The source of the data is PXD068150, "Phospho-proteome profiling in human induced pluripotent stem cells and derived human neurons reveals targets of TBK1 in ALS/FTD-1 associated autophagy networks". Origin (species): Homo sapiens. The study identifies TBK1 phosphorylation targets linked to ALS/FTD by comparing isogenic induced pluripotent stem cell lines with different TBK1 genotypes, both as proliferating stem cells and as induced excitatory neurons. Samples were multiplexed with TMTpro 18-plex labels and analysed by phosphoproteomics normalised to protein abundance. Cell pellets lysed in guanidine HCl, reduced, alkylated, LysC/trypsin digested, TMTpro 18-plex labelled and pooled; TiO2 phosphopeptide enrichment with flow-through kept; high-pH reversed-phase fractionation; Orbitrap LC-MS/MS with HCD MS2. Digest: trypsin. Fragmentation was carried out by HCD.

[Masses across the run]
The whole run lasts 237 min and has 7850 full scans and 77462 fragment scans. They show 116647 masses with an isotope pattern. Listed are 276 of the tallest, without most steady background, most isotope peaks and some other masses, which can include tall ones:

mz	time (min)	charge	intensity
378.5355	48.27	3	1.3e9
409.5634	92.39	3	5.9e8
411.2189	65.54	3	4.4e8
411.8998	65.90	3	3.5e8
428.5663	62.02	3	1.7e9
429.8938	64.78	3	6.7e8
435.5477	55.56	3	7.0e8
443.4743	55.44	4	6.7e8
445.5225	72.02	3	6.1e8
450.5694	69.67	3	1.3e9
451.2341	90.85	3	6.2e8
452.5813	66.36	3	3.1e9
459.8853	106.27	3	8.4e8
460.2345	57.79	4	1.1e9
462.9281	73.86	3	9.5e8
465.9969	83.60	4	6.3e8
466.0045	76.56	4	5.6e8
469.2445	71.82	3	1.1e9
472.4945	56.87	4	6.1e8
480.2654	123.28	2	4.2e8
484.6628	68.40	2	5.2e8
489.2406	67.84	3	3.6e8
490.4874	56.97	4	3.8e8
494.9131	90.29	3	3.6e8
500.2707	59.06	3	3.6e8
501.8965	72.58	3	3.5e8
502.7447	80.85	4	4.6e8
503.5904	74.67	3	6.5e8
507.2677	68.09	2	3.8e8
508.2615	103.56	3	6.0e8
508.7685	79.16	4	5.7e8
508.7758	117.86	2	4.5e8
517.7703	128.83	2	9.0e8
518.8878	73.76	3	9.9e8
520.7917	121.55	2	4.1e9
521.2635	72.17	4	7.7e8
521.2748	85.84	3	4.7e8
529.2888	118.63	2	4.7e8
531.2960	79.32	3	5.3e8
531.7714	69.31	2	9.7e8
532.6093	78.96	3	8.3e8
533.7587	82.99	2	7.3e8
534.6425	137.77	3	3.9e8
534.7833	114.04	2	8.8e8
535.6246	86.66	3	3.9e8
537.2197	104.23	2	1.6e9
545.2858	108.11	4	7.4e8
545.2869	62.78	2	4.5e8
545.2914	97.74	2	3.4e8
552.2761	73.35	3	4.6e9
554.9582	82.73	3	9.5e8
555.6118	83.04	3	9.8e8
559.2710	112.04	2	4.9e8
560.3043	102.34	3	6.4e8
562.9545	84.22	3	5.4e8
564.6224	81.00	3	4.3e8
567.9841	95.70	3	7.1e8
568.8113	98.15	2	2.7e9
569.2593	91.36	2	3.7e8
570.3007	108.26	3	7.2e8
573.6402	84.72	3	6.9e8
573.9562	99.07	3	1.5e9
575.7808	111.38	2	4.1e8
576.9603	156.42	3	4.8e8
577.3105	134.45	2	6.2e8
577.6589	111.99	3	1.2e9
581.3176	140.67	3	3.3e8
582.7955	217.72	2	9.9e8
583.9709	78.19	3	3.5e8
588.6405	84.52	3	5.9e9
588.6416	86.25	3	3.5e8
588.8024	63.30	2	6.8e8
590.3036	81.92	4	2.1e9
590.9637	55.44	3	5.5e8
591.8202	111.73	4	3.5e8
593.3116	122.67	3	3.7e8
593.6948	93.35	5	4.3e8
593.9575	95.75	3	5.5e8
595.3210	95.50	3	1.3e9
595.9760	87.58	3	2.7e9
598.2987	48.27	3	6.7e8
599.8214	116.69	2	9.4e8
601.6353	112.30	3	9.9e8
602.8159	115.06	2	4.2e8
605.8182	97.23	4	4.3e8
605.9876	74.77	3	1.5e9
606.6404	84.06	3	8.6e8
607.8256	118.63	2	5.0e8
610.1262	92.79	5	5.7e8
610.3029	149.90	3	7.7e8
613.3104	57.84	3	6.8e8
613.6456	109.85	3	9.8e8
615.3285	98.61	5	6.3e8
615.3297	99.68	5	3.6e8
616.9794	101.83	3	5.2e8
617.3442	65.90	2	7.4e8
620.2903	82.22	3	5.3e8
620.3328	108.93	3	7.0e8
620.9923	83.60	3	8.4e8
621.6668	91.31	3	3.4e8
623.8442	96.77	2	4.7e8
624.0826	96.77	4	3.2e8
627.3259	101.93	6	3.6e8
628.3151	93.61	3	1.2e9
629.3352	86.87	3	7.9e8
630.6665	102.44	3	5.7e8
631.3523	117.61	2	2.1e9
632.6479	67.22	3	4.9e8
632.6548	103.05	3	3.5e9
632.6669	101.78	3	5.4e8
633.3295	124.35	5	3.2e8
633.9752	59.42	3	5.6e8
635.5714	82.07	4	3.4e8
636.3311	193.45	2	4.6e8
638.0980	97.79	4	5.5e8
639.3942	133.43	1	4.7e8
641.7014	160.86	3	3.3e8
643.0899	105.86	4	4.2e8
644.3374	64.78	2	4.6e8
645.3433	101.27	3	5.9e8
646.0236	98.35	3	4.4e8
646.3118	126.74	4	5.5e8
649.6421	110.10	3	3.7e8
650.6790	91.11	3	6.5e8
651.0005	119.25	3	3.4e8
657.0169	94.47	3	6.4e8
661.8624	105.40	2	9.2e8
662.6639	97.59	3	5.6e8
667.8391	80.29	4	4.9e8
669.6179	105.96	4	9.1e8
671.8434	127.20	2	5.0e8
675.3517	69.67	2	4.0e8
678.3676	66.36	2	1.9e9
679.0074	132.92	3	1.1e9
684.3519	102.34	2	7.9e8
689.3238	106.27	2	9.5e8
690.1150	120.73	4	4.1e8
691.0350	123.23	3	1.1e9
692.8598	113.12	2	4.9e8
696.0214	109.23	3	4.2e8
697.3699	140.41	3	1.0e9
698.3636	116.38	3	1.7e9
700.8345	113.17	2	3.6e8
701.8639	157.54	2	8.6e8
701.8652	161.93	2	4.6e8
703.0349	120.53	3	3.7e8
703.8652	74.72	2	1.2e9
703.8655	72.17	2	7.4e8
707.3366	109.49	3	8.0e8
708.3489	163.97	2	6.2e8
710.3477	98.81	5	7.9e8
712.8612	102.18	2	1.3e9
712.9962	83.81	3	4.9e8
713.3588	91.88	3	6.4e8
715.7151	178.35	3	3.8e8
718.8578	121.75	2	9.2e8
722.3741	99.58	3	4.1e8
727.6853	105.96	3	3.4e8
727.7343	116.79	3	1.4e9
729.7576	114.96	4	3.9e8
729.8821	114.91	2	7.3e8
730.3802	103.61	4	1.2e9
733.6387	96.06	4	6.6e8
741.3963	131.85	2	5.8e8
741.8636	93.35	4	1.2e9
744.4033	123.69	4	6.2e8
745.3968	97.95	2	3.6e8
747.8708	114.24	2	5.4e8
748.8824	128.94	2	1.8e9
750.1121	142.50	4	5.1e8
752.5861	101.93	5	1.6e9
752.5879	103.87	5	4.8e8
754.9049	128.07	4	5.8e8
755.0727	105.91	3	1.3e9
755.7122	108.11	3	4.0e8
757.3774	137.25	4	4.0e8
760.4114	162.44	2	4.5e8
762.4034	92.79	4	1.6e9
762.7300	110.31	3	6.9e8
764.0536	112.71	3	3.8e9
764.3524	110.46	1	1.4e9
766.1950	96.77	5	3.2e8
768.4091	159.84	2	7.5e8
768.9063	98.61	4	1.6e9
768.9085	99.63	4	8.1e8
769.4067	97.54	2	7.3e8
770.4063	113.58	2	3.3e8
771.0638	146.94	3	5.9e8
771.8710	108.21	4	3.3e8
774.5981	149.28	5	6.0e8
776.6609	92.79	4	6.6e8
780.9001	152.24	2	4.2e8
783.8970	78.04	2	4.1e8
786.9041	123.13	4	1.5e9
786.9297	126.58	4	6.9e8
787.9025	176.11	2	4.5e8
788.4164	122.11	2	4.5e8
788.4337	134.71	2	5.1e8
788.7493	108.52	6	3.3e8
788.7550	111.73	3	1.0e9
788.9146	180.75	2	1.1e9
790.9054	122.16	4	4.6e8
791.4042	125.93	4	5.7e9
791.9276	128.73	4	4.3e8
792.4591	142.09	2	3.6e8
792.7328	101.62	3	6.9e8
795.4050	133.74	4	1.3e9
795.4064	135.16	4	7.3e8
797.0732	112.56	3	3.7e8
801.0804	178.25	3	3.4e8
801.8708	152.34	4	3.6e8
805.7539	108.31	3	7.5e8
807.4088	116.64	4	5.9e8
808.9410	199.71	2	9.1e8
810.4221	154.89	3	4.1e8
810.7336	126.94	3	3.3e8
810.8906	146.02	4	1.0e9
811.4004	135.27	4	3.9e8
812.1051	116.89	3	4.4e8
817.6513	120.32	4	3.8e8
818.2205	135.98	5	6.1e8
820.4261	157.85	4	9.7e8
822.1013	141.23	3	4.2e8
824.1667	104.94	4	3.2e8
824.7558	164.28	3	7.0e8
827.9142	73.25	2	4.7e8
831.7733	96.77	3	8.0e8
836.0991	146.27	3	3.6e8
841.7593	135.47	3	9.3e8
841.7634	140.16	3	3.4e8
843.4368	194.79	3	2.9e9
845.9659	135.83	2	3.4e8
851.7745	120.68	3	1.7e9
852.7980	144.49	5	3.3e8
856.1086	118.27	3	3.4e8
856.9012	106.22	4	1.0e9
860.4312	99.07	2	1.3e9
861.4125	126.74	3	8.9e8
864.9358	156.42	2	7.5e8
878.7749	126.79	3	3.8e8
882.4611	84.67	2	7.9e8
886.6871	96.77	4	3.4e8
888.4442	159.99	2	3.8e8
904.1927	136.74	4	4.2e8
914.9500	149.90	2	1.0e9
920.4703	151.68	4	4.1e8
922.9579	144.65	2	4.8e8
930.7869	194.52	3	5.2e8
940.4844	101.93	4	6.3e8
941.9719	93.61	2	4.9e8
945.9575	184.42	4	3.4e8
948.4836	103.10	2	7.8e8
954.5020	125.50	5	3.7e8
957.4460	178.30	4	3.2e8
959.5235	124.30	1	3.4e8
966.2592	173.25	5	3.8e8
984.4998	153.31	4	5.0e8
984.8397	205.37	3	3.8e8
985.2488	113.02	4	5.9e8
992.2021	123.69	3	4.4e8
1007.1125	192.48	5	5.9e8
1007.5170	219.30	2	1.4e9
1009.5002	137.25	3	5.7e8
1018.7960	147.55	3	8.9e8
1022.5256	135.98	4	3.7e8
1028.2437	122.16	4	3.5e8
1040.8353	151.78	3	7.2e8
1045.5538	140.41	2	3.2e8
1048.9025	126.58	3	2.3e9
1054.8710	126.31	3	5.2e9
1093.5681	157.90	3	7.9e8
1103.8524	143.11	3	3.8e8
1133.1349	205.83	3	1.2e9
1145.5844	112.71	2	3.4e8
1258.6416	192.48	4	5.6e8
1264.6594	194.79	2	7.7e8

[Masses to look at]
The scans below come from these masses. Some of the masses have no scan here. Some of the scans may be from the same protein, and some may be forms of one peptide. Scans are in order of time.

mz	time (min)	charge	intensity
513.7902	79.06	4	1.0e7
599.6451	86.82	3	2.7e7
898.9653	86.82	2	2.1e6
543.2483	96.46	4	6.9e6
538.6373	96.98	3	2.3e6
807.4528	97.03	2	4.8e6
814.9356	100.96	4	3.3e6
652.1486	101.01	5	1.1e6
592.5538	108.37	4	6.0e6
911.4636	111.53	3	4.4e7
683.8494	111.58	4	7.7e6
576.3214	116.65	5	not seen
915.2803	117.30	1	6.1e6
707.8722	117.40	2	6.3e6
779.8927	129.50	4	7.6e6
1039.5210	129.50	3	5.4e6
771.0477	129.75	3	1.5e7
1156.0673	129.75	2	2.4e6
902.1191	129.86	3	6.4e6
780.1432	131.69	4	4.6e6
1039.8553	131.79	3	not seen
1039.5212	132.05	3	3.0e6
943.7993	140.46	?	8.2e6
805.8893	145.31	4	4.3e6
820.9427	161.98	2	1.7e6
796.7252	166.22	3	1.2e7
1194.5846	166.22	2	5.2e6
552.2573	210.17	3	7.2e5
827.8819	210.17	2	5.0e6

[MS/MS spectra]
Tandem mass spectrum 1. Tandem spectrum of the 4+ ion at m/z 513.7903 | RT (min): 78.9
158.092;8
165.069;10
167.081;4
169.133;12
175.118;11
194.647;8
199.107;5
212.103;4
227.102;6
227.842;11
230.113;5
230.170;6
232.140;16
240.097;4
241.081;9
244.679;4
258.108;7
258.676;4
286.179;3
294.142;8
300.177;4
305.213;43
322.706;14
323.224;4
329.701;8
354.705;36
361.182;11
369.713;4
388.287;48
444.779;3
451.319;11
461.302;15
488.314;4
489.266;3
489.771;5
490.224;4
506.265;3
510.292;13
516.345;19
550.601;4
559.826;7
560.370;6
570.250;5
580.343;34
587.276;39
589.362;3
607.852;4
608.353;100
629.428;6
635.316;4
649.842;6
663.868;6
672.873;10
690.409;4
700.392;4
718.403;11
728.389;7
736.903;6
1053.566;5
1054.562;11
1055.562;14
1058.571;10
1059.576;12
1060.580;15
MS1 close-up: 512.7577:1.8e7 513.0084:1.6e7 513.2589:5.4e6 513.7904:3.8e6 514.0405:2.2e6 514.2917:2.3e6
Putative peptide: M[Oxidation]K[TMTpro]QEPVK[TMTpro]PEEGR, 0.99
Peak identities: 158.092 = y1-17, 175.118 = y1, 199.107 = internal EP-28, 227.102 = internal EP, 230.113 = internal QE-28, 232.140 = y2, 240.097 = internal QE-18, 258.108 = internal QE, 294.142 = y5(2+), 305.213 = tag ion, 354.705 = b3(2+), 361.182 = y3, 490.224 = y4, 510.292 = y6(2+), 516.345 = b2-64, 559.826 = y7(2+), 570.250 = y5-17, 580.343 = b2, 587.276 = y5, 608.353 = y8(2+), 629.428 = internal PVK[TMTpro], 663.868 = y9-18(2+), 672.873 = y9(2+), 690.409 = internal K[TMTpro]QE, 728.389 = y10-17(2+), 736.903 = y10(2+)

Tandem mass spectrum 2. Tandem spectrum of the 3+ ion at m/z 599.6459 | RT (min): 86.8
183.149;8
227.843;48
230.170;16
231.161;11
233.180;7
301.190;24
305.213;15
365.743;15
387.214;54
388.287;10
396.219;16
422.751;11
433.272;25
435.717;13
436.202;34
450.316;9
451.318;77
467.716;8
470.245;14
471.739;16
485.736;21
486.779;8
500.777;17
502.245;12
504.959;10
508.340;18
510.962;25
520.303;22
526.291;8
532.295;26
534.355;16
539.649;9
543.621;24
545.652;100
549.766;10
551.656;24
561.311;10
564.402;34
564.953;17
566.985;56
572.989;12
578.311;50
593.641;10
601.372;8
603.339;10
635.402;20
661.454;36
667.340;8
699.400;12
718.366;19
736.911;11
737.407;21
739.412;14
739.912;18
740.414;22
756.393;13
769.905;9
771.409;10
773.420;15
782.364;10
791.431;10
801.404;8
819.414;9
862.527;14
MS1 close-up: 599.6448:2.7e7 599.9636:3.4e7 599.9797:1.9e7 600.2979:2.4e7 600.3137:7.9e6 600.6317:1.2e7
Putative peptide: [TMTpro]-RAS[Phospho]GDVQTM[Oxidation]K[TMTpro], 0.99
Peak identities: 231.161 = b1(2+), 301.190 = b3-98(2+), 305.213 = tag ion, 387.214 = b5-98(2+), 436.202 = b5(2+), 451.318 = y1, 485.736 = b6(2+), 500.777 = b7-98(2+), 534.355 = y2-64, 549.766 = b7(2+), 566.985 = prec-98(3+), 578.311 = prec-64(3+), 593.641 = prec-18(3+), 601.372 = b3-98, 635.402 = y3-64, 699.400 = y3, 773.420 = b5-98, 862.527 = y5-64

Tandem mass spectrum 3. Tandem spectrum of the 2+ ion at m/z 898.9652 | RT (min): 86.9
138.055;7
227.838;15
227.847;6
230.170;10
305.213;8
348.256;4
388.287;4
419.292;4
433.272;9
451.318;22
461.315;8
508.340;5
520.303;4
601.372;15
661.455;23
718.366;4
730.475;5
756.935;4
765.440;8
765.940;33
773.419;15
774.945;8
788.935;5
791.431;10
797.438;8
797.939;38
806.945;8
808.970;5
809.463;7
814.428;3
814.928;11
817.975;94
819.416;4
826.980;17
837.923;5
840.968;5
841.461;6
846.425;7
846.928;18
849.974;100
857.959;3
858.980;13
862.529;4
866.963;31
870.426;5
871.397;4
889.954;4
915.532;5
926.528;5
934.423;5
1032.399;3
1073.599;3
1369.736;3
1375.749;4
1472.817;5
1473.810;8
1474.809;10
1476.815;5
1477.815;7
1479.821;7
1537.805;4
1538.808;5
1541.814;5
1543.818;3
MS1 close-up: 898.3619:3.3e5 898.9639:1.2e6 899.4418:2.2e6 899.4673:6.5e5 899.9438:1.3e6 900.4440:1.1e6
Putative peptide: [TMTpro]-RAS[Phospho]GDVQTM[Oxidation]K[TMTpro], 0.90
Peak identities: 305.213 = tag ion, 451.318 = y1, 461.315 = b1, 601.372 = b3-98, 773.419 = b5-98, 809.463 = y4-18, 849.974 = prec-98(2+), 862.529 = y5-64, 866.963 = prec-64(2+), 871.397 = b5, 889.954 = prec-18(2+), 926.528 = y5

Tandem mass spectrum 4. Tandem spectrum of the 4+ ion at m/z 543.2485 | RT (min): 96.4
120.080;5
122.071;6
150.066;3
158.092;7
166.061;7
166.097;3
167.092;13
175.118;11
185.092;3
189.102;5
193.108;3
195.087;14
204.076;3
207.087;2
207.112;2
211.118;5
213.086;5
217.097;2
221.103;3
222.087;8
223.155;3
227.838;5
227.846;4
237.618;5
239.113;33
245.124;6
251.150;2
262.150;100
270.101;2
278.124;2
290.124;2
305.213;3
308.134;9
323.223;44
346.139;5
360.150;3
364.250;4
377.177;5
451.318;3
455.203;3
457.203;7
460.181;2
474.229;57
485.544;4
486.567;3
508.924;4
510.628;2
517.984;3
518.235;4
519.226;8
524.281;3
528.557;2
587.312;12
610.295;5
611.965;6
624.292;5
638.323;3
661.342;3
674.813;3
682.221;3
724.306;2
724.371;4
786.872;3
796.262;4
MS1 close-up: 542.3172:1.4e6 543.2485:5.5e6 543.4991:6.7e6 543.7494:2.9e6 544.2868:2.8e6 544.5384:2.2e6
Putative peptide: [TMTpro]-THSFENVS[Phospho]C[Carbamidomethyl]HLPDSR, 0.55; alternatively [TMTpro]-T[Phospho]HSFENVSC[Carbamidomethyl]HLPDSR, 0.20; alternatively [TMTpro]-THS[Phospho]FENVSC[Carbamidomethyl]HLPDSR, 0.15
Peak identities (best match): 120.080 = immonium F, 158.092 = y1-17, 175.118 = y1, 185.092 = internal PD-28, 213.086 = internal PD, 223.155 = internal HL-28, 237.618 = y4(2+), 245.124 = y2-17, 251.150 = internal HL, 262.150 = y2, 305.213 = tag ion, 360.150 = y3-17, 377.177 = y3, 457.203 = y4-17, 474.229 = y4, 528.557 = b10(3+), 587.312 = y5, 674.813 = b9-98(2+), 724.371 = y6

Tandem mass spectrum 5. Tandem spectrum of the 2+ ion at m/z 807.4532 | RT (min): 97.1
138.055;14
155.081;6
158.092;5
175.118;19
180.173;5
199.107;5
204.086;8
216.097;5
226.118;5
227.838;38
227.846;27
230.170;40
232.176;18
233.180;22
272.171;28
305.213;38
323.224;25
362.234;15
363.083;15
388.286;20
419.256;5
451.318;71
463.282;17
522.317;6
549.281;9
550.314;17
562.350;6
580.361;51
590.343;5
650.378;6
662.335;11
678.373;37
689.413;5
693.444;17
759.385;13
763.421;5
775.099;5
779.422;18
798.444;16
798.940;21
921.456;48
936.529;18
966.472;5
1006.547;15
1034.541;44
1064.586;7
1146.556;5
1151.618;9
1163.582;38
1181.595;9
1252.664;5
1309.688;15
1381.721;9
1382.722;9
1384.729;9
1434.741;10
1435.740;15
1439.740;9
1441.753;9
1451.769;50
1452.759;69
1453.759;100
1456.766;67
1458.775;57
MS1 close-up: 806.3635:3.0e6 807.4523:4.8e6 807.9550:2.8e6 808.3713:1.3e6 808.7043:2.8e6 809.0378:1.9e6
Putative peptide: [TMTpro]-GTSQENIEK[TMTpro], 0.99
Peak identities: 305.213 = tag ion, 362.234 = b1, 451.318 = y1, 463.282 = b2, 522.317 = a3, 550.314 = b3, 562.350 = y2-18, 580.361 = y2, 650.378 = a4, 678.373 = b4, 693.444 = y3, 798.444 = prec-18(2+), 798.940 = prec-17(2+), 921.456 = b6, 936.529 = y5, 1006.547 = a7, 1034.541 = b7, 1064.586 = y6, 1146.556 = b8-17, 1151.618 = y7, 1163.582 = b8, 1252.664 = y8

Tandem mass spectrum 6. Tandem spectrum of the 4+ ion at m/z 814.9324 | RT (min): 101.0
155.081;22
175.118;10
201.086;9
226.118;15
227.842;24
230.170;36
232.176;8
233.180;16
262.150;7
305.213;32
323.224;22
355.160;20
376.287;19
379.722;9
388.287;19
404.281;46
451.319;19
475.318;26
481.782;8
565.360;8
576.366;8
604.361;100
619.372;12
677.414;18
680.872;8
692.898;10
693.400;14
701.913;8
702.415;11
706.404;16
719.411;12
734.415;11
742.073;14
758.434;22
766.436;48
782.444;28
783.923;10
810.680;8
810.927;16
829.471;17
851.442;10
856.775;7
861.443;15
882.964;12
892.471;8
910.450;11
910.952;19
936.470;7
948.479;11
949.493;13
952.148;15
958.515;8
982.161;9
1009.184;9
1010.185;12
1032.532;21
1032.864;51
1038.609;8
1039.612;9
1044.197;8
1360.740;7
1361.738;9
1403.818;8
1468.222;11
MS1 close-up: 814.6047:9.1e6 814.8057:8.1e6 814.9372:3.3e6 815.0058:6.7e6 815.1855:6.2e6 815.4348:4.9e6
Putative peptide: [TMTpro]-VSQSPSK[TMTpro]DSEENPATEERPEK[TMTpro], 0.90
Peak identities: 305.213 = tag ion, 376.287 = a1, 404.281 = b1, 451.319 = y1, 481.782 = y5(2+), 619.372 = b3, 677.414 = y3, 680.872 = y9(2+), 706.404 = b4, 719.411 = b8(2+), 810.680 = prec-17(4+), 810.927 = prec-17(4+) iso1, 882.964 = b11-18(2+), 910.450 = y13(2+), 910.952 = y13(2+) iso1, 1360.740 = y9, 1361.738 = y9 iso1

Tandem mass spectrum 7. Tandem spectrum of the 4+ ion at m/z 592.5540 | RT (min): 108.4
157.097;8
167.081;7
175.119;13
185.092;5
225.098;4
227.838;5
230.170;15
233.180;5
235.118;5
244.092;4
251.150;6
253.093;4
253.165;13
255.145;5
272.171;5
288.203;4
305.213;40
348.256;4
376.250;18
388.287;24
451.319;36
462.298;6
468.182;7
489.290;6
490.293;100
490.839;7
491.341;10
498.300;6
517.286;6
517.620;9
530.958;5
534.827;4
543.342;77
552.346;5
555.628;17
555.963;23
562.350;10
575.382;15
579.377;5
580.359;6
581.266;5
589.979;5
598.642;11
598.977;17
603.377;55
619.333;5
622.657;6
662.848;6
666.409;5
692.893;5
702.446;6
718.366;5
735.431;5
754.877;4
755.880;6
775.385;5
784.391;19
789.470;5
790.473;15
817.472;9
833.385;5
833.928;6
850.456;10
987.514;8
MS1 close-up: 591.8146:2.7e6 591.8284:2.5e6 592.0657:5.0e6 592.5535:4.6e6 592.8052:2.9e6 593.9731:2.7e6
Putative peptide: [TMTpro]-ANIVDQSHLHDS[Phospho]SQK[TMTpro], 0.90
Peak identities: 225.098 = internal SH, 244.092 = internal DQ, 251.150 = internal HL, 253.093 = internal HD, 305.213 = tag ion, 348.256 = a1, 376.250 = b1, 451.319 = y1, 462.298 = a2, 468.182 = internal DQSH, 490.293 = b2, 562.350 = y2-17, 575.382 = a3, 579.377 = y2, 603.377 = b3, 619.333 = y8-98(2+), 662.848 = y9-98(2+), 666.409 = y3, 702.446 = b4, 735.431 = y4-98, 784.391 = y11-98(2+), 817.472 = b5, 833.385 = y11(2+), 833.928 = y12-98(2+), 850.456 = y5-98, 987.514 = y6-98

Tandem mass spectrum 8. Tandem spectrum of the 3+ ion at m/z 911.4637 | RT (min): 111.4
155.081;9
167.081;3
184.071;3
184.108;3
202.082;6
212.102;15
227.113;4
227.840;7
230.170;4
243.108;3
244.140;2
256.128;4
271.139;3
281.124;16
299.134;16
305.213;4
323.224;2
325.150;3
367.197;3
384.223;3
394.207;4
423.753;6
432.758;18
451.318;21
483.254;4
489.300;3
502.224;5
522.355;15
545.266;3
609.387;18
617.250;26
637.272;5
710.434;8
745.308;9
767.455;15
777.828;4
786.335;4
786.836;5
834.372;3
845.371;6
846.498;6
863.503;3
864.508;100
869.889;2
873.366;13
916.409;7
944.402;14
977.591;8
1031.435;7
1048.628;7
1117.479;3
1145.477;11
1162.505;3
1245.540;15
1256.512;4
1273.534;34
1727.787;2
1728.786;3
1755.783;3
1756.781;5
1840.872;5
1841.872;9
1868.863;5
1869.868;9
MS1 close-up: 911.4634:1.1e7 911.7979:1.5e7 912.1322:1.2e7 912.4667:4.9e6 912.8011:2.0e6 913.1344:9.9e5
Putative peptide: SREEDQQASNQPNSIALPGTSAK[TMTpro], 0.99
Peak identities: 155.081 = internal PG, 184.071 = internal SN-18, 184.108 = internal PN-28, 202.082 = internal SN, 212.102 = internal PN, 227.113 = b2-17, 243.108 = internal NQ, 244.140 = b2, 256.128 = internal PGT, 281.124 = internal PNS-18, 299.134 = internal PNS, 305.213 = tag ion, 423.753 = y6-18(2+), 432.758 = y6(2+), 451.318 = y1, 483.254 = internal PNSIA, 489.300 = y7(2+), 502.224 = b4, 522.355 = y2, 609.387 = y3, 617.250 = b5, 637.272 = b11(2+), 710.434 = y4, 745.308 = b6, 767.455 = y5, 777.828 = b14-17(2+), 786.335 = b14(2+), 786.836 = b14(2+) iso1, 845.371 = a7, 846.498 = y6-18, 864.508 = y6, 869.889 = b16-17(2+), 873.366 = b7, 916.409 = a8, 944.402 = b8, 977.591 = y7, 1031.435 = b9, 1048.628 = y8, 1117.479 = a10, 1145.477 = b10, 1245.540 = a11, 1256.512 = b11-17, 1273.534 = b11, 1727.787 = a16, 1728.786 = a16 iso1, 1755.783 = b16, 1756.781 = b16 iso1, 1840.872 = a17, 1841.872 = a17 iso1, 1868.863 = b17, 1869.868 = b17 iso1

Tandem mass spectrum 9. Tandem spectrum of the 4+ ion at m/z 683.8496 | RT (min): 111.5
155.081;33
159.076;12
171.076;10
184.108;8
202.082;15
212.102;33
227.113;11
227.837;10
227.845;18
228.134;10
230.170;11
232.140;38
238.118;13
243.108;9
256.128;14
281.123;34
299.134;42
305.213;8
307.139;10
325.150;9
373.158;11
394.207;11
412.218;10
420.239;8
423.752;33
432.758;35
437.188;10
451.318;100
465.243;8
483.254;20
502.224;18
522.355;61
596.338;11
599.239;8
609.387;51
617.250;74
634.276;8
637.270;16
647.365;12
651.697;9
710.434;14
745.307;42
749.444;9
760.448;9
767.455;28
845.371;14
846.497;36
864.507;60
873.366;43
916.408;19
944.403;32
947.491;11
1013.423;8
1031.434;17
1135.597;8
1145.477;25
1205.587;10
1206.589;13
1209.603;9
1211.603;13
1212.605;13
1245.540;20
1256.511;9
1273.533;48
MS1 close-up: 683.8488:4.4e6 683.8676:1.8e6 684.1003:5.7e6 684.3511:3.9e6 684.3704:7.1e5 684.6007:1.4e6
Same neutral mass as scan 8, at another charge and at about the same time. Shared peaks include that scan's b11(2+), y1, y2, y3, y4, y5, y6 and y6(2+).
Putative peptide: SREEDQQASNQPNSIALPGTSAK[TMTpro], 0.99
Peak identities: 155.081 = internal PG, 159.076 = internal AS, 184.108 = internal PN-28, 202.082 = internal SN, 212.102 = internal PN, 227.113 = b2-17, 238.118 = internal PGT-18, 243.108 = internal NQ, 256.128 = internal PGT, 281.123 = internal PNS-18, 299.134 = internal PNS, 305.213 = tag ion, 373.158 = b6(2+), 412.218 = internal PNSI, 423.752 = y6-18(2+), 432.758 = y6(2+), 437.188 = b7(2+), 451.318 = y1, 483.254 = internal PNSIA, 502.224 = b4, 522.355 = y2, 596.338 = internal PNSIAL, 599.239 = b5-18, 609.387 = y3, 617.250 = b5, 637.270 = b11(2+), 710.434 = y4, 745.307 = b6, 749.444 = y5-18, 767.455 = y5, 845.371 = a7, 846.497 = y6-18, 864.507 = y6, 873.366 = b7, 916.408 = a8, 944.403 = b8, 1013.423 = b9-18, 1031.434 = b9, 1145.477 = b10, 1245.540 = a11, 1256.511 = b11-17, 1273.533 = b11

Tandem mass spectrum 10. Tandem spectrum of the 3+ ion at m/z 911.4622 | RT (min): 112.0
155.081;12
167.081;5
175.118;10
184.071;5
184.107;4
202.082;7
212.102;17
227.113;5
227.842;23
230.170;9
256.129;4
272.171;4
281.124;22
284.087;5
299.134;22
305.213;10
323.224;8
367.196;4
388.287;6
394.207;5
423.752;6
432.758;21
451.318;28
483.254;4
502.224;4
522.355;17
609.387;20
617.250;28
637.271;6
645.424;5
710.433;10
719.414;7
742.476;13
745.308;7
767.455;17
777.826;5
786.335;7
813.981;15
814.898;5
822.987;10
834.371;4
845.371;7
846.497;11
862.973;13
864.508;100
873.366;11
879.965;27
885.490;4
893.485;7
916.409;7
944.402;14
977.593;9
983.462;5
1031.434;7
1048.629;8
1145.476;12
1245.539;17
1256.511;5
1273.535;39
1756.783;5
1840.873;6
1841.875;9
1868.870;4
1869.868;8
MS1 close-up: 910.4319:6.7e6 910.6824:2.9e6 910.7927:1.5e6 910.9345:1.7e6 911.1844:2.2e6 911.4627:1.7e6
The same precursor as scan 8. The peaks in common include scan 8's y2, y3, y4, y5, y6, y6(2+), y7 and y8.
Putative peptide: SREEDQQASNQPNSIALPGTSAK[TMTpro], 0.99
Peak identities: 155.081 = internal PG, 184.071 = internal SN-18, 184.107 = internal PN-28, 202.082 = internal SN, 212.102 = internal PN, 227.113 = b2-17, 256.129 = internal PGT, 281.124 = internal PNS-18, 299.134 = internal PNS, 305.213 = tag ion, 423.752 = y6-18(2+), 432.758 = y6(2+), 451.318 = y1, 483.254 = internal PNSIA, 502.224 = b4, 522.355 = y2, 609.387 = y3, 617.250 = b5, 637.271 = b11(2+), 710.433 = y4, 745.308 = b6, 767.455 = y5, 777.826 = b14-17(2+), 786.335 = b14(2+), 834.371 = b15-17(2+), 845.371 = a7, 846.497 = y6-18, 864.508 = y6, 873.366 = b7, 916.409 = a8, 944.402 = b8, 977.593 = y7, 983.462 = b18(2+), 1031.434 = b9, 1048.629 = y8, 1145.476 = b10, 1245.539 = a11, 1256.511 = b11-17, 1273.535 = b11, 1840.873 = a17, 1841.875 = a17 iso1, 1868.870 = b17, 1869.868 = b17 iso1

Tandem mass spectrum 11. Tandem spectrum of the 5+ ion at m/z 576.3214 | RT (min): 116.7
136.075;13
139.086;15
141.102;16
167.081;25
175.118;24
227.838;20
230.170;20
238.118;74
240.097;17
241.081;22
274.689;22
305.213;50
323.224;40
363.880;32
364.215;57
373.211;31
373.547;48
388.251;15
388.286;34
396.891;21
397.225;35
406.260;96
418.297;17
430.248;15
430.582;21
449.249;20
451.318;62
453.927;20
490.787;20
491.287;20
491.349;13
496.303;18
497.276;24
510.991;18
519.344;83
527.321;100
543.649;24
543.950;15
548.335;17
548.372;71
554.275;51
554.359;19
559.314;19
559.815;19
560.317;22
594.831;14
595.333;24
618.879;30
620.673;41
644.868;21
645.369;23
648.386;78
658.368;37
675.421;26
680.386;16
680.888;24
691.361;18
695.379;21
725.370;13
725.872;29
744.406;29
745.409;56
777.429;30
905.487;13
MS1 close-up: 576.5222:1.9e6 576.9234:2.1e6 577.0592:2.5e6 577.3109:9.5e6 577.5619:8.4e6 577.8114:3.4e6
Putative peptide: [TMTpro]-TIEEQLDEEHLESHK[TMTpro]K[TMTpro], 0.99
Peak identities: 305.213 = tag ion, 406.260 = b1, 451.318 = y1, 491.349 = a2, 496.303 = y7(3+), 519.344 = b2, 554.359 = y4(2+), 618.879 = y5(2+), 620.673 = y10(3+), 648.386 = b3, 658.368 = y11(3+), 675.421 = y6(2+), 777.429 = b4, 905.487 = b5

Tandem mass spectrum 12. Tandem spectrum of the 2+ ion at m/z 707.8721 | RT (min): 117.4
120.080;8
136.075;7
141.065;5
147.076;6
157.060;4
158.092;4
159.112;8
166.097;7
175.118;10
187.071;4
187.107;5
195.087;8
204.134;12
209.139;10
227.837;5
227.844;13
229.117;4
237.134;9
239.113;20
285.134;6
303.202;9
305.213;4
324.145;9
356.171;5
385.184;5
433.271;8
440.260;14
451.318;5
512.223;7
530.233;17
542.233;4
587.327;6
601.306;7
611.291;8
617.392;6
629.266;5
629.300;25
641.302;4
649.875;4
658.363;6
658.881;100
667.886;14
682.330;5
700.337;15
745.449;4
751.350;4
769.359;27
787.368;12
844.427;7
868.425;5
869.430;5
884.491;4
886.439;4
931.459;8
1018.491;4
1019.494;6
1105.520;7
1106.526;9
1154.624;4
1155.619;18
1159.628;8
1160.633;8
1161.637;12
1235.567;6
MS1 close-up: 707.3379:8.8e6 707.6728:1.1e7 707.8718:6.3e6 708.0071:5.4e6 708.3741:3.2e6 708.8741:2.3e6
Putative peptide: [TMTpro]-QLAQTGS[Phospho]LGR, 0.40; alternatively [TMTpro]-QLAQT[Phospho]GSLGR, 0.20
Peak identities (best match): 158.092 = y1-17, 175.118 = y1, 305.213 = tag ion, 433.271 = b1, 512.223 = y4, 617.392 = b3, 658.881 = prec-98(2+), 745.449 = b4, 884.491 = y9-98

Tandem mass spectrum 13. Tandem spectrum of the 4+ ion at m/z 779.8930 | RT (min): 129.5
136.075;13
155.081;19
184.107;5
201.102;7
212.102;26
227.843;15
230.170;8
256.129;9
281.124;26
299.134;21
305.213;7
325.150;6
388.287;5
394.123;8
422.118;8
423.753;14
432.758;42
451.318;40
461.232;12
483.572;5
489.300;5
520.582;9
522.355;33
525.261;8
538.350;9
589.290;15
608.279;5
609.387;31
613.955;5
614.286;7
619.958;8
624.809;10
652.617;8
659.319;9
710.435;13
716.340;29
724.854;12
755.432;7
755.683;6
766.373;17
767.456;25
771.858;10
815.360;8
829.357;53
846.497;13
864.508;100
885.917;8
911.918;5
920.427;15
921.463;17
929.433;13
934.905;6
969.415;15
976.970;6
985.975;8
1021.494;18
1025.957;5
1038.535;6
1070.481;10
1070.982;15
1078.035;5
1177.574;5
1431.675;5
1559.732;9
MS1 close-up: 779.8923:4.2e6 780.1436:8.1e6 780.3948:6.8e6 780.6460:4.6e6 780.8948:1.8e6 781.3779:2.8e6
Compared with scan 9, this peptide measures about 384.17 Da heavier. The peaks in common include that scan's y1, y2, y3, y4, y5, y6 and y6(2+). Shifted by that mass, divided by the ion's charge: that scan's b11(2+) to 829.357.
Putative peptide: [TMTpro]-SREEDQQAS[Phospho]NQPNSIALPGTSAK[TMTpro], 0.99
Peak identities: 155.081 = internal PG, 184.107 = internal PN-28, 212.102 = internal PN, 256.129 = internal PGT, 281.124 = internal PNS-18, 299.134 = internal PNS, 305.213 = tag ion, 423.753 = y6-18(2+), 432.758 = y6(2+), 451.318 = y1, 461.232 = b5(2+), 489.300 = y7(2+), 522.355 = y2, 525.261 = b6(2+), 589.290 = b7(2+), 609.387 = y3, 624.809 = b8(2+), 659.319 = b9-98(2+), 710.435 = y4, 716.340 = b10-98(2+), 767.456 = y5, 829.357 = b11(2+), 846.497 = y6-18, 864.508 = y6, 885.917 = b13-98(2+), 921.463 = b5, 929.433 = b14-98(2+), 934.905 = b13(2+), 969.415 = b14-18(2+), 985.975 = b15-98(2+), 1021.494 = b16-98(2+), 1025.957 = b15-18(2+), 1070.481 = b16(2+), 1070.982 = b16(2+) iso1, 1078.035 = b17-98(2+), 1177.574 = b7, 1431.675 = b10-98, 1559.732 = b11-98

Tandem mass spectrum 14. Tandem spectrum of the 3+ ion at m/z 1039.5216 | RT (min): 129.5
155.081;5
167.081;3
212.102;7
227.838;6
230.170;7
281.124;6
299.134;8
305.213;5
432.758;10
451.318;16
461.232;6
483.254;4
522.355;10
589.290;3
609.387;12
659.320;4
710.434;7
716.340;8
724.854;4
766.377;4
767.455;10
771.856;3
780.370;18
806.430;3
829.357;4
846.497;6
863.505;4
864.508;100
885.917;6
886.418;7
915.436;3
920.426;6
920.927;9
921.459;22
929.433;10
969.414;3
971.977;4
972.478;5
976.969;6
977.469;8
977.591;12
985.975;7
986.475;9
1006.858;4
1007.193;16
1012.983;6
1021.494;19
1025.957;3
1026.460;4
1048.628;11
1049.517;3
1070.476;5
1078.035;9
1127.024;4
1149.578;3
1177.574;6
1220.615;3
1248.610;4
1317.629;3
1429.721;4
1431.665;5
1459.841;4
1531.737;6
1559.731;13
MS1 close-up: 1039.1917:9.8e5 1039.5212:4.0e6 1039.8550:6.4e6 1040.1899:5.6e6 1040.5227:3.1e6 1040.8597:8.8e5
Same neutral mass as scan 13, at another charge and at about the same time. Recurring here: that scan's b16(2+), y1, y2, y3, y4, y5, y6 and y6(2+).
Putative peptide: [TMTpro]-SREEDQQAS[Phospho]NQPNSIALPGTSAK[TMTpro], 0.99
Peak identities: 155.081 = internal PG, 212.102 = internal PN, 281.124 = internal PNS-18, 299.134 = internal PNS, 305.213 = tag ion, 432.758 = y6(2+), 451.318 = y1, 461.232 = b5(2+), 483.254 = internal PNSIA, 522.355 = y2, 589.290 = b7(2+), 609.387 = y3, 659.320 = b9-98(2+), 710.434 = y4, 716.340 = b10-98(2+), 767.455 = y5, 780.370 = b11-98(2+), 806.430 = b4, 829.357 = b11(2+), 846.497 = y6-18, 864.508 = y6, 885.917 = b13-98(2+), 886.418 = b13-98(2+) iso1, 921.459 = b5, 929.433 = b14-98(2+), 969.414 = b14-18(2+), 977.591 = y7, 985.975 = b15-98(2+), 986.475 = b15-98(2+) iso1, 1006.858 = prec-98(3+), 1021.494 = b16-98(2+), 1025.957 = b15-18(2+), 1026.460 = b15-18(2+) iso1, 1048.628 = y8, 1049.517 = b6, 1070.476 = b16(2+), 1078.035 = b17-98(2+), 1127.024 = b17(2+), 1149.578 = a7, 1177.574 = b7, 1220.615 = a8, 1248.610 = b8, 1317.629 = b9-98, 1431.665 = b10-98, 1459.841 = y12, 1559.731 = b11-98

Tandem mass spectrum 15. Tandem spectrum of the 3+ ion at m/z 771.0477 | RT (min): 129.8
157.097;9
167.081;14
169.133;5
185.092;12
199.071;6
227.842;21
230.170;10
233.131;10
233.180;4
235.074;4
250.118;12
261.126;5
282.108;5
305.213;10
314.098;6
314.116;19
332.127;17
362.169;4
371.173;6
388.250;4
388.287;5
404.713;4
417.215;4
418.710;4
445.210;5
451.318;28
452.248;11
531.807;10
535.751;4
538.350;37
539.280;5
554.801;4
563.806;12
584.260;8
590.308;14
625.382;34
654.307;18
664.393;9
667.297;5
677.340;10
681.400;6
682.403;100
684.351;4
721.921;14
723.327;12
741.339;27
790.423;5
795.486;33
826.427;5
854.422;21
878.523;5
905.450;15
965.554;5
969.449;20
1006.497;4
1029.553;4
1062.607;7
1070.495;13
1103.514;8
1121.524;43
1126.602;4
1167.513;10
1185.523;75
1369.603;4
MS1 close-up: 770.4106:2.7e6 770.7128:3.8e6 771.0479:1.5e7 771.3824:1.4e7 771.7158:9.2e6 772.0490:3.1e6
Putative peptide: [TMTpro]-M[Oxidation]SDSLDTDPSM[Oxidation]LGSSK[TMTpro], 0.99
Peak identities: 157.097 = internal PS-28, 167.081 = internal PS-18, 185.092 = internal PS, 233.131 = internal M[Oxidation]L-28, 235.074 = internal SM[Oxidation], 261.126 = internal M[Oxidation]L, 305.213 = tag ion, 314.116 = internal PSM[Oxidation]-18, 332.127 = internal PSM[Oxidation], 445.210 = internal PSM[Oxidation]L, 451.318 = y1, 452.248 = b1, 531.807 = y8-64(2+), 538.350 = y2, 539.280 = b2, 554.801 = y8-18(2+), 563.806 = y8(2+), 590.308 = b3-64, 625.382 = y3, 654.307 = b3, 664.393 = y4-18, 677.340 = b4-64, 682.403 = y4, 723.327 = b4-18, 741.339 = b4, 790.423 = b5-64, 795.486 = y5, 826.427 = a5, 854.422 = b5, 878.523 = y6-64, 905.450 = b6-64, 965.554 = y7-64, 969.449 = b6, 1006.497 = b7-64, 1029.553 = y7, 1062.607 = y8-64, 1070.495 = b7, 1121.524 = b8-64, 1126.602 = y8, 1167.513 = b8-18, 1185.523 = b8, 1369.603 = b10

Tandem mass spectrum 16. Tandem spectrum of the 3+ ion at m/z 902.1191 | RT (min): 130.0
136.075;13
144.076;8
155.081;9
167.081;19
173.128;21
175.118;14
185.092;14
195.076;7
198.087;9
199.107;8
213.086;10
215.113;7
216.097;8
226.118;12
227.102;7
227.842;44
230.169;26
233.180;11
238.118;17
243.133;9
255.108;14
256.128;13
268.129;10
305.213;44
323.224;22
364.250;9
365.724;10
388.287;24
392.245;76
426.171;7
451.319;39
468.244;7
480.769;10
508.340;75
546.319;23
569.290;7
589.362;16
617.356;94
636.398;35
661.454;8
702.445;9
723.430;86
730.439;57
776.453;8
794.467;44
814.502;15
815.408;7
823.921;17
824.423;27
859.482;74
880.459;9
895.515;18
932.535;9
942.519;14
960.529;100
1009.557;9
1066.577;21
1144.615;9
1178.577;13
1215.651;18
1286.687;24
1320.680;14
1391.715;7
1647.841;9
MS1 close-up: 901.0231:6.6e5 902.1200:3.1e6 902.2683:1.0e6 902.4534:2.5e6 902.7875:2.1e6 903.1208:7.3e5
Putative peptide: [TMTpro]-SPGALETPSAAGS[Phospho]QGNTASQGK[TMTpro], 0.99
Peak identities: 155.081 = internal PG, 167.081 = internal PS-18, 185.092 = internal PS, 198.087 = internal NT-18, 199.107 = internal TP, 216.097 = internal NT, 226.118 = internal PGA, 238.118 = internal PSA-18, 243.133 = internal LE, 256.128 = internal PSA, 305.213 = tag ion, 364.250 = a1, 392.245 = b1, 451.319 = y1, 468.244 = internal PGALE, 508.340 = y2, 546.319 = b3, 569.290 = internal PGALET, 589.362 = a4, 617.356 = b4, 636.398 = y3, 702.445 = a5, 723.430 = y4, 730.439 = b5, 776.453 = y5-18, 794.467 = y5, 823.921 = y15-98(2+), 824.423 = y15-98(2+) iso1, 859.482 = b6, 895.515 = y6, 932.535 = a7, 942.519 = b7-18, 960.529 = b7, 1009.557 = y7, 1066.577 = y8, 1144.615 = b9, 1215.651 = b10, 1286.687 = b11, 1320.680 = y11-98, 1391.715 = y12-98

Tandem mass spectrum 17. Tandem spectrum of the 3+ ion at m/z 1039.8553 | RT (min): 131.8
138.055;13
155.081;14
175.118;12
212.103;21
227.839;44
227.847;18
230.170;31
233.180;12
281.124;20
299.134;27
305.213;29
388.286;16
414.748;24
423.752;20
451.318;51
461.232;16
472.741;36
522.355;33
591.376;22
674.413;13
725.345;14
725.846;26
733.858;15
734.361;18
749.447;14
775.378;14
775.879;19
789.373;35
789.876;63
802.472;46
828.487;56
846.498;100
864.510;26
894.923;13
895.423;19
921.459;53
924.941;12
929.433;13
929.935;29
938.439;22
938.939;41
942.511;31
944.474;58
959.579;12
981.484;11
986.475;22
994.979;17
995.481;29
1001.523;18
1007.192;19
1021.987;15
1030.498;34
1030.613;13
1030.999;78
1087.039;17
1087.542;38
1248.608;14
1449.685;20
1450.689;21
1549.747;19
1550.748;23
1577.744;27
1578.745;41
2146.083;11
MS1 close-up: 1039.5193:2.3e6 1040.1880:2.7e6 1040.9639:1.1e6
Putative peptide: [TMTpro]-SREEDQQASNQPNSIALPGTS[Phospho]AK[TMTpro] at M+1, 0.95
Peak identities: 155.081 = internal PG, 212.103 = internal PN, 281.124 = internal PNS-18, 299.134 = internal PNS, 305.213 = tag ion, 423.752 = y6-98(2+), 451.318 = y1, 461.232 = b5(2+), 472.741 = y6(2+), 522.355 = y2, 591.376 = y3-98, 725.345 = b10(2+), 725.846 = b10(2+) iso1, 749.447 = y5-98, 789.373 = b11(2+), 789.876 = b11(2+) iso1, 846.498 = y6-98, 894.923 = b13(2+), 895.423 = b13(2+) iso1, 921.459 = b5, 929.433 = b14-18(2+), 929.935 = b14-18(2+) iso1, 938.439 = b14(2+), 938.939 = b14(2+) iso1, 944.474 = y6, 959.579 = y7-98, 986.475 = b15-17(2+), 994.979 = b15(2+), 995.481 = b15(2+) iso1, 1021.987 = b16-17(2+), 1030.498 = b16(2+), 1030.613 = y8-98, 1030.999 = b16(2+) iso1, 1087.039 = b17(2+), 1087.542 = b17(2+) iso1, 1248.608 = b8, 1449.685 = b10, 1450.689 = b10 iso1, 1549.747 = a11, 1550.748 = a11 iso1, 1577.744 = b11, 1578.745 = b11 iso1

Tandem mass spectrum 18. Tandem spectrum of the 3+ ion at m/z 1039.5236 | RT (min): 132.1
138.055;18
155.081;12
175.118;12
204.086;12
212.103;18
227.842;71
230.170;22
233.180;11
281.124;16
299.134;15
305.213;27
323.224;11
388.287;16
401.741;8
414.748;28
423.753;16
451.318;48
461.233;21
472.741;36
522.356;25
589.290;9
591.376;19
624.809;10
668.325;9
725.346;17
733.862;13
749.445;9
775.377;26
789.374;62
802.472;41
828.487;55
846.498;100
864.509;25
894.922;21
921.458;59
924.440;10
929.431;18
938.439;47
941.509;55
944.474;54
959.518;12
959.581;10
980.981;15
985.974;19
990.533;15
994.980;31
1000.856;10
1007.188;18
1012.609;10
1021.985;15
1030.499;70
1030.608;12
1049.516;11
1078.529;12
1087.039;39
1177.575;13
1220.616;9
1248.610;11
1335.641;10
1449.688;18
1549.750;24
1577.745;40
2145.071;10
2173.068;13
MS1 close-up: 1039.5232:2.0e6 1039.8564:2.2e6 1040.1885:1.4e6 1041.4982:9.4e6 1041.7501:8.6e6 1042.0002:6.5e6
The same precursor as scan 14, but 3 min later. A modification may sit on another residue here, which would move the fragments between the two sites. Recurring here: that scan's b5, b5(2+), b6, b7, b7(2+), b8, y1 and y2.
Putative peptide: [TMTpro]-SREEDQQASNQPNSIALPGTS[Phospho]AK[TMTpro], 0.95
Peak identities: 155.081 = internal PG, 212.103 = internal PN, 281.124 = internal PNS-18, 299.134 = internal PNS, 305.213 = tag ion, 423.753 = y6-98(2+), 451.318 = y1, 461.233 = b5(2+), 472.741 = y6(2+), 522.356 = y2, 589.290 = b7(2+), 591.376 = y3-98, 624.809 = b8(2+), 668.325 = b9(2+), 725.346 = b10(2+), 749.445 = y5-98, 789.374 = b11(2+), 846.498 = y6-98, 894.922 = b13(2+), 921.458 = b5, 929.431 = b14-18(2+), 938.439 = b14(2+), 944.474 = y6, 959.581 = y7-98, 985.974 = b15-18(2+), 994.980 = b15(2+), 1021.985 = b16-17(2+), 1030.499 = b16(2+), 1049.516 = b6, 1078.529 = b17-17(2+), 1087.039 = b17(2+), 1177.575 = b7, 1220.616 = a8, 1248.610 = b8, 1335.641 = b9, 1449.688 = b10, 1549.750 = a11, 1577.745 = b11, 2145.071 = a17, 2173.068 = b17

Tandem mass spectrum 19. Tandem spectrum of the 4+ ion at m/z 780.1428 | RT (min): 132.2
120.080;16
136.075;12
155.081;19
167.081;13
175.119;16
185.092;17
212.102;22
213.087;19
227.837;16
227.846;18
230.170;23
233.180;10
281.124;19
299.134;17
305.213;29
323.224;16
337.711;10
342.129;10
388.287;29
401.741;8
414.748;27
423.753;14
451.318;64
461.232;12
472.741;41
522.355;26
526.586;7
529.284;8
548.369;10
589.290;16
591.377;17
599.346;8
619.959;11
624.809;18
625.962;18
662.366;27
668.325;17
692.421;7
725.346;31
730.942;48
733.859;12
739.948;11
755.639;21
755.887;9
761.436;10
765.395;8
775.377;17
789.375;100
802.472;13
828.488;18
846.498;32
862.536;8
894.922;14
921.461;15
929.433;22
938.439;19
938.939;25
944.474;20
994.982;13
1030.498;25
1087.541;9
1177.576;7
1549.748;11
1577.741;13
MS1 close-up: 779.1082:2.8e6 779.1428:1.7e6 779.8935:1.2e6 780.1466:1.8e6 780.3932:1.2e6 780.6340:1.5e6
Putative peptide: [TMTpro]-SREEDQQASNQPNSIALPGTS[Phospho]AK[TMTpro] at M+1, 0.95; alternatively [TMTpro]-SREEDQQASNQPNSIALPGT[Phospho]SAK[TMTpro] at M+1, 0.05
Peak identities (best match): 155.081 = internal PG, 212.102 = internal PN, 281.124 = internal PNS-18, 299.134 = internal PNS, 305.213 = tag ion, 423.753 = y6-98(2+), 451.318 = y1, 461.232 = b5(2+), 472.741 = y6(2+), 522.355 = y2, 529.284 = y7(2+), 589.290 = b7(2+), 591.377 = y3-98, 624.809 = b8(2+), 668.325 = b9(2+), 692.421 = y4-98, 725.346 = b10(2+), 789.375 = b11(2+), 846.498 = y6-98, 894.922 = b13(2+), 921.461 = b5, 929.433 = b14-18(2+), 938.439 = b14(2+), 938.939 = b14(2+) iso1, 944.474 = y6, 994.982 = b15(2+), 1030.498 = b16(2+), 1177.576 = b7, 1549.748 = a11, 1577.741 = b11

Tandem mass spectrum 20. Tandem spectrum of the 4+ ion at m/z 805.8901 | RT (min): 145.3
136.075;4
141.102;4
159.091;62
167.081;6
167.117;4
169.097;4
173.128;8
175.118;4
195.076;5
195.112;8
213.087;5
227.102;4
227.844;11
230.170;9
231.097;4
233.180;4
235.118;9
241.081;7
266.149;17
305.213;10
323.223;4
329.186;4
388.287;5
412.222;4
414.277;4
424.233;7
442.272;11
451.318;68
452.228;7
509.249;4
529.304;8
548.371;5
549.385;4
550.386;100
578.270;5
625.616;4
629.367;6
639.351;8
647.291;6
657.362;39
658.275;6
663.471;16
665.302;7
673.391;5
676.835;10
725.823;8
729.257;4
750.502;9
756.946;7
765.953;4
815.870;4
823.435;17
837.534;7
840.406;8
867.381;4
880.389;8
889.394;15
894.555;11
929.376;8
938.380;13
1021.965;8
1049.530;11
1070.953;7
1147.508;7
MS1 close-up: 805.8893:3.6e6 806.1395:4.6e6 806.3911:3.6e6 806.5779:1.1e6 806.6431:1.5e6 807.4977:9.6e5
Putative peptide: [TMTpro]-HSQPS[Phospho]PEPHS[Phospho]PTEPPAWGSSIVK[TMTpro], 0.99
Peak identities: 141.102 = internal PA-28, 159.091 = immonium W, 167.117 = internal PP-28, 169.097 = internal PA, 195.112 = internal PP, 213.087 = internal TE-18, 227.102 = internal PE, 231.097 = internal TE, 235.118 = internal PH, 266.149 = internal PPA, 305.213 = tag ion, 329.186 = b3(2+), 412.222 = b5-98(2+), 414.277 = a1, 442.272 = b1, 451.318 = y1, 452.228 = internal PPAW, 509.249 = internal PPAWG, 529.304 = b2, 550.386 = y2, 629.367 = a3, 639.351 = b3-18, 657.362 = b3, 658.275 = b14(3+), 663.471 = y3, 673.391 = y10(2+), 725.823 = b10-98(2+), 729.257 = internal PHS[Phospho]PTE, 750.502 = y4, 823.435 = b5-98, 837.534 = y5, 889.394 = b13-98(2+), 894.555 = y6, 929.376 = b13-18(2+), 938.380 = b13(2+), 1021.965 = b16-98(2+), 1049.530 = b7-98, 1070.953 = b16(2+), 1147.508 = b7

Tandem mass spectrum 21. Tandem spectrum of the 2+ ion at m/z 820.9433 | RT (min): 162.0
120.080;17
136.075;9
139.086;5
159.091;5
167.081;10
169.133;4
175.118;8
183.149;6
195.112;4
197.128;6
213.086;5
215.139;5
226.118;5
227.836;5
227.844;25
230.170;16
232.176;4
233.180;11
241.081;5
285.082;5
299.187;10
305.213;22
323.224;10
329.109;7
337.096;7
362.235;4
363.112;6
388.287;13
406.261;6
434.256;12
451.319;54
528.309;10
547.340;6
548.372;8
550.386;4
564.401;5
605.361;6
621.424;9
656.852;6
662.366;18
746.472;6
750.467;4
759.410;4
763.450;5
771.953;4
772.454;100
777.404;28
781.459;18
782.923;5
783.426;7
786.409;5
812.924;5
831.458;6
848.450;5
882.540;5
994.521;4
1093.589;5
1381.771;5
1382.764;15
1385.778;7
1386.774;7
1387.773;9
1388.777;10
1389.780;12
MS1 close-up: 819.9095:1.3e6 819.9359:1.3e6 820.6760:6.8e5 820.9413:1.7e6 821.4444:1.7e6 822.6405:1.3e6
Putative peptide: [TMTpro]-EIDVS[Phospho]YVK[TMTpro], 0.80; alternatively [TMTpro]-EIDVSY[Phospho]VK[TMTpro], 0.15
Peak identities (best match): 136.075 = immonium Y, 305.213 = tag ion, 406.261 = a1, 434.256 = b1, 451.319 = y1, 547.340 = b2, 550.386 = y2, 662.366 = b3, 771.953 = prec-98(2+)

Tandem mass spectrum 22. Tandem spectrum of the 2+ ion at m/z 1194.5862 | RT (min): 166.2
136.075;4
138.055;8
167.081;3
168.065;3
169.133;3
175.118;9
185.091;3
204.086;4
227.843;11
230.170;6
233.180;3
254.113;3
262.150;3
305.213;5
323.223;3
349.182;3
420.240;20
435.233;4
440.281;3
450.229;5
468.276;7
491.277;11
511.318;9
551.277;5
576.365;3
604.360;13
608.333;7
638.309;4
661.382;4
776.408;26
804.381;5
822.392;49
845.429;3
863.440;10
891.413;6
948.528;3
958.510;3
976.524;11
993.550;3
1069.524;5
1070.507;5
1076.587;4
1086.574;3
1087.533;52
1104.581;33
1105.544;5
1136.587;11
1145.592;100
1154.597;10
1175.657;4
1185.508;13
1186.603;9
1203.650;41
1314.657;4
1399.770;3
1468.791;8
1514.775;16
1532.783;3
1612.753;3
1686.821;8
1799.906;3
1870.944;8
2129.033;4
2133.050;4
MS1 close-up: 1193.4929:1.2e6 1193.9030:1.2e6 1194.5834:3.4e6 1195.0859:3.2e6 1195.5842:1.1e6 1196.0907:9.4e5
Putative peptide: [TMTpro]-DALGDSLQVPVS[Phospho]PSSTTSSR, 0.99
Peak identities: 167.081 = internal PS-18, 175.118 = y1, 185.091 = internal PS, 262.150 = y2, 305.213 = tag ion, 349.182 = y3, 420.240 = b1, 450.229 = y4, 491.277 = b2, 551.277 = y5, 576.365 = a3, 604.360 = b3, 638.309 = y6, 661.382 = b4, 776.408 = b5, 804.381 = y8-18, 822.392 = y8, 845.429 = b6-18, 863.440 = b6, 891.413 = y9-98, 948.528 = a7, 958.510 = b7-18, 976.524 = b7, 1076.587 = a8, 1086.574 = b8-18, 1087.533 = y11-98, 1104.581 = b8, 1145.592 = prec-98(2+), 1175.657 = a9, 1185.508 = y11, 1186.603 = y12-98, 1203.650 = b9, 1314.657 = y13-98, 1399.770 = b11, 1468.791 = b12-98, 1514.775 = y15-98, 1612.753 = y15, 1686.821 = y17-98, 1799.906 = y18-98, 1870.944 = y19-98

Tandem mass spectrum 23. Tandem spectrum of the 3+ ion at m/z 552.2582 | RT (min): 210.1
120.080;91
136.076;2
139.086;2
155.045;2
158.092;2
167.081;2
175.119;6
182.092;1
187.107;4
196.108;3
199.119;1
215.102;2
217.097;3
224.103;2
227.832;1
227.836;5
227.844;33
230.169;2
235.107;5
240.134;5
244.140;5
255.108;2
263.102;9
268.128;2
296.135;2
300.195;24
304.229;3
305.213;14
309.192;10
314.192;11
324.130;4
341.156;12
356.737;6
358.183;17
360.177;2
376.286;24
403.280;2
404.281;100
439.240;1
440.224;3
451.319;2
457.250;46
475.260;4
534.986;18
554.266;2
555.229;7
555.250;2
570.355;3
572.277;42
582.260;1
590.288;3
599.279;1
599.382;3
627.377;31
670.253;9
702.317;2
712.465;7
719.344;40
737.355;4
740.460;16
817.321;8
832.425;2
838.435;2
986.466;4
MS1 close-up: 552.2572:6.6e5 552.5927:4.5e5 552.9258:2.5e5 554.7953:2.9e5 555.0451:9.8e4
Putative peptide: [TMTpro]-VPS[Phospho]GIFDVNS[Phospho]R, 0.99
Peak identities: 120.080 = immonium F, 158.092 = y1-17, 175.119 = y1, 187.107 = internal DV-28, 215.102 = internal DV, 235.107 = internal FD-28, 244.140 = y2-98, 263.102 = internal FD, 305.213 = tag ion, 358.183 = y3-98, 360.177 = y6-98(2+), 376.286 = a1, 404.281 = b1, 457.250 = y4-98, 555.229 = y4, 570.355 = b3-98, 572.277 = y5-98, 627.377 = b4-98, 670.253 = y5, 719.344 = y6-98, 740.460 = b5-98, 817.321 = y6, 832.425 = y7-98, 838.435 = b5

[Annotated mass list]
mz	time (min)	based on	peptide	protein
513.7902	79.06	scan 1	M[Oxidation]K[TMTpro]QEPVK[TMTpro]PEEGR	RHOA
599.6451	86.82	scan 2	[TMTpro]-RAS[Phospho]GDVQTM[Oxidation]K[TMTpro]	DENND4C
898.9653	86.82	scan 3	[TMTpro]-RAS[Phospho]GDVQTM[Oxidation]K[TMTpro]	DENND4C
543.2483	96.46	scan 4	[TMTpro]-THSFENVS[Phospho]C[Carbamidomethyl]HLPDSR (site uncertain)	DENND4C
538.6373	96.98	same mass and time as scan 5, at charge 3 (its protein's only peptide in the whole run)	[TMTpro]-GTSQENIEK[TMTpro]	PHYH (rests on one peptide)
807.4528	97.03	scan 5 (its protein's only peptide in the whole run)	[TMTpro]-GTSQENIEK[TMTpro]	PHYH (rests on one peptide)
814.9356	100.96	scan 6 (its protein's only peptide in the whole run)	[TMTpro]-VSQSPSK[TMTpro]DSEENPATEERPEK[TMTpro]	STX18 (rests on one peptide)
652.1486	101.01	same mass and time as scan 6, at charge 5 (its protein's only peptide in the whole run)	[TMTpro]-VSQSPSK[TMTpro]DSEENPATEERPEK[TMTpro]	STX18 (rests on one peptide)
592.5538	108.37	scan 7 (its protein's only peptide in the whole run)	[TMTpro]-ANIVDQSHLHDS[Phospho]SQK[TMTpro]	PIK3R4 (rests on one peptide)
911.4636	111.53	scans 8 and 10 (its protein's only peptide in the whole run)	SREEDQQASNQPNSIALPGTSAK[TMTpro]	DPPA4 (rests on one peptide)
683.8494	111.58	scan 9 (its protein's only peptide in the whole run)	SREEDQQASNQPNSIALPGTSAK[TMTpro]	DPPA4 (rests on one peptide)
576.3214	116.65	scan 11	[TMTpro]-TIEEQLDEEHLESHK[TMTpro]K[TMTpro]	PALM2AKAP2
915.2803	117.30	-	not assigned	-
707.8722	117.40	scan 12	[TMTpro]-QLAQTGS[Phospho]LGR (only a guess)	SH3BP1, if the peptide is right
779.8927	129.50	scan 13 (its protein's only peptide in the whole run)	[TMTpro]-SREEDQQAS[Phospho]NQPNSIALPGTSAK[TMTpro]	DPPA4 (rests on one peptide)
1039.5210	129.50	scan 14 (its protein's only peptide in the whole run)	[TMTpro]-SREEDQQAS[Phospho]NQPNSIALPGTSAK[TMTpro]	DPPA4 (rests on one peptide)
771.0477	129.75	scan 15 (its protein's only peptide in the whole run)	[TMTpro]-M[Oxidation]SDSLDTDPSM[Oxidation]LGSSK[TMTpro]	RAB3B (rests on one peptide)
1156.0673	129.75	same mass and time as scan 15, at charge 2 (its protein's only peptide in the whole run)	[TMTpro]-M[Oxidation]SDSLDTDPSM[Oxidation]LGSSK[TMTpro]	RAB3B (rests on one peptide)
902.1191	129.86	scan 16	[TMTpro]-SPGALETPSAAGS[Phospho]QGNTASQGK[TMTpro]	PALM2AKAP2
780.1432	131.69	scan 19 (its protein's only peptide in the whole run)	[TMTpro]-SREEDQQASNQPNSIALPGTS[Phospho]AK[TMTpro] at M+1 (site uncertain)	DPPA4 (rests on one peptide)
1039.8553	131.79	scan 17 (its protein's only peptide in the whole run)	[TMTpro]-SREEDQQASNQPNSIALPGTS[Phospho]AK[TMTpro] at M+1	DPPA4 (rests on one peptide)
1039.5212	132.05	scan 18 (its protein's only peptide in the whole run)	[TMTpro]-SREEDQQASNQPNSIALPGTS[Phospho]AK[TMTpro]	DPPA4 (rests on one peptide)
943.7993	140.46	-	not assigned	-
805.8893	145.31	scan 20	[TMTpro]-HSQPS[Phospho]PEPHS[Phospho]PTEPPAWGSSIVK[TMTpro]	DENND4C
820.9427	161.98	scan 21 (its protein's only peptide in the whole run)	[TMTpro]-EIDVS[Phospho]YVK[TMTpro] (site uncertain)	EPHB4 (rests on one peptide)
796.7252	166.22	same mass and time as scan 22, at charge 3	[TMTpro]-DALGDSLQVPVS[Phospho]PSSTTSSR	PALM2AKAP2
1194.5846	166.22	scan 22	[TMTpro]-DALGDSLQVPVS[Phospho]PSSTTSSR	PALM2AKAP2
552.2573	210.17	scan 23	[TMTpro]-VPS[Phospho]GIFDVNS[Phospho]R	DENND4C
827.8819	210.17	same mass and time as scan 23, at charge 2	[TMTpro]-VPS[Phospho]GIFDVNS[Phospho]R	DENND4C

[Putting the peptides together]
- Scans 2, 3, 4, 20 and 23: 4 peptides of DENN domain-containing protein 4C (DENND4C, Q5VZ89). These scans cover residues 964-997, 1097-1111 and 1611-1620 of its 1909 residues.
- Scans 11, 16 and 22: 3 peptides of PALM2-AKAP2 fusion protein (PALM2AKAP2, Q9Y2D5). These scans cover residues 372-391, 480-495 and 624-645 of its 1103 residues.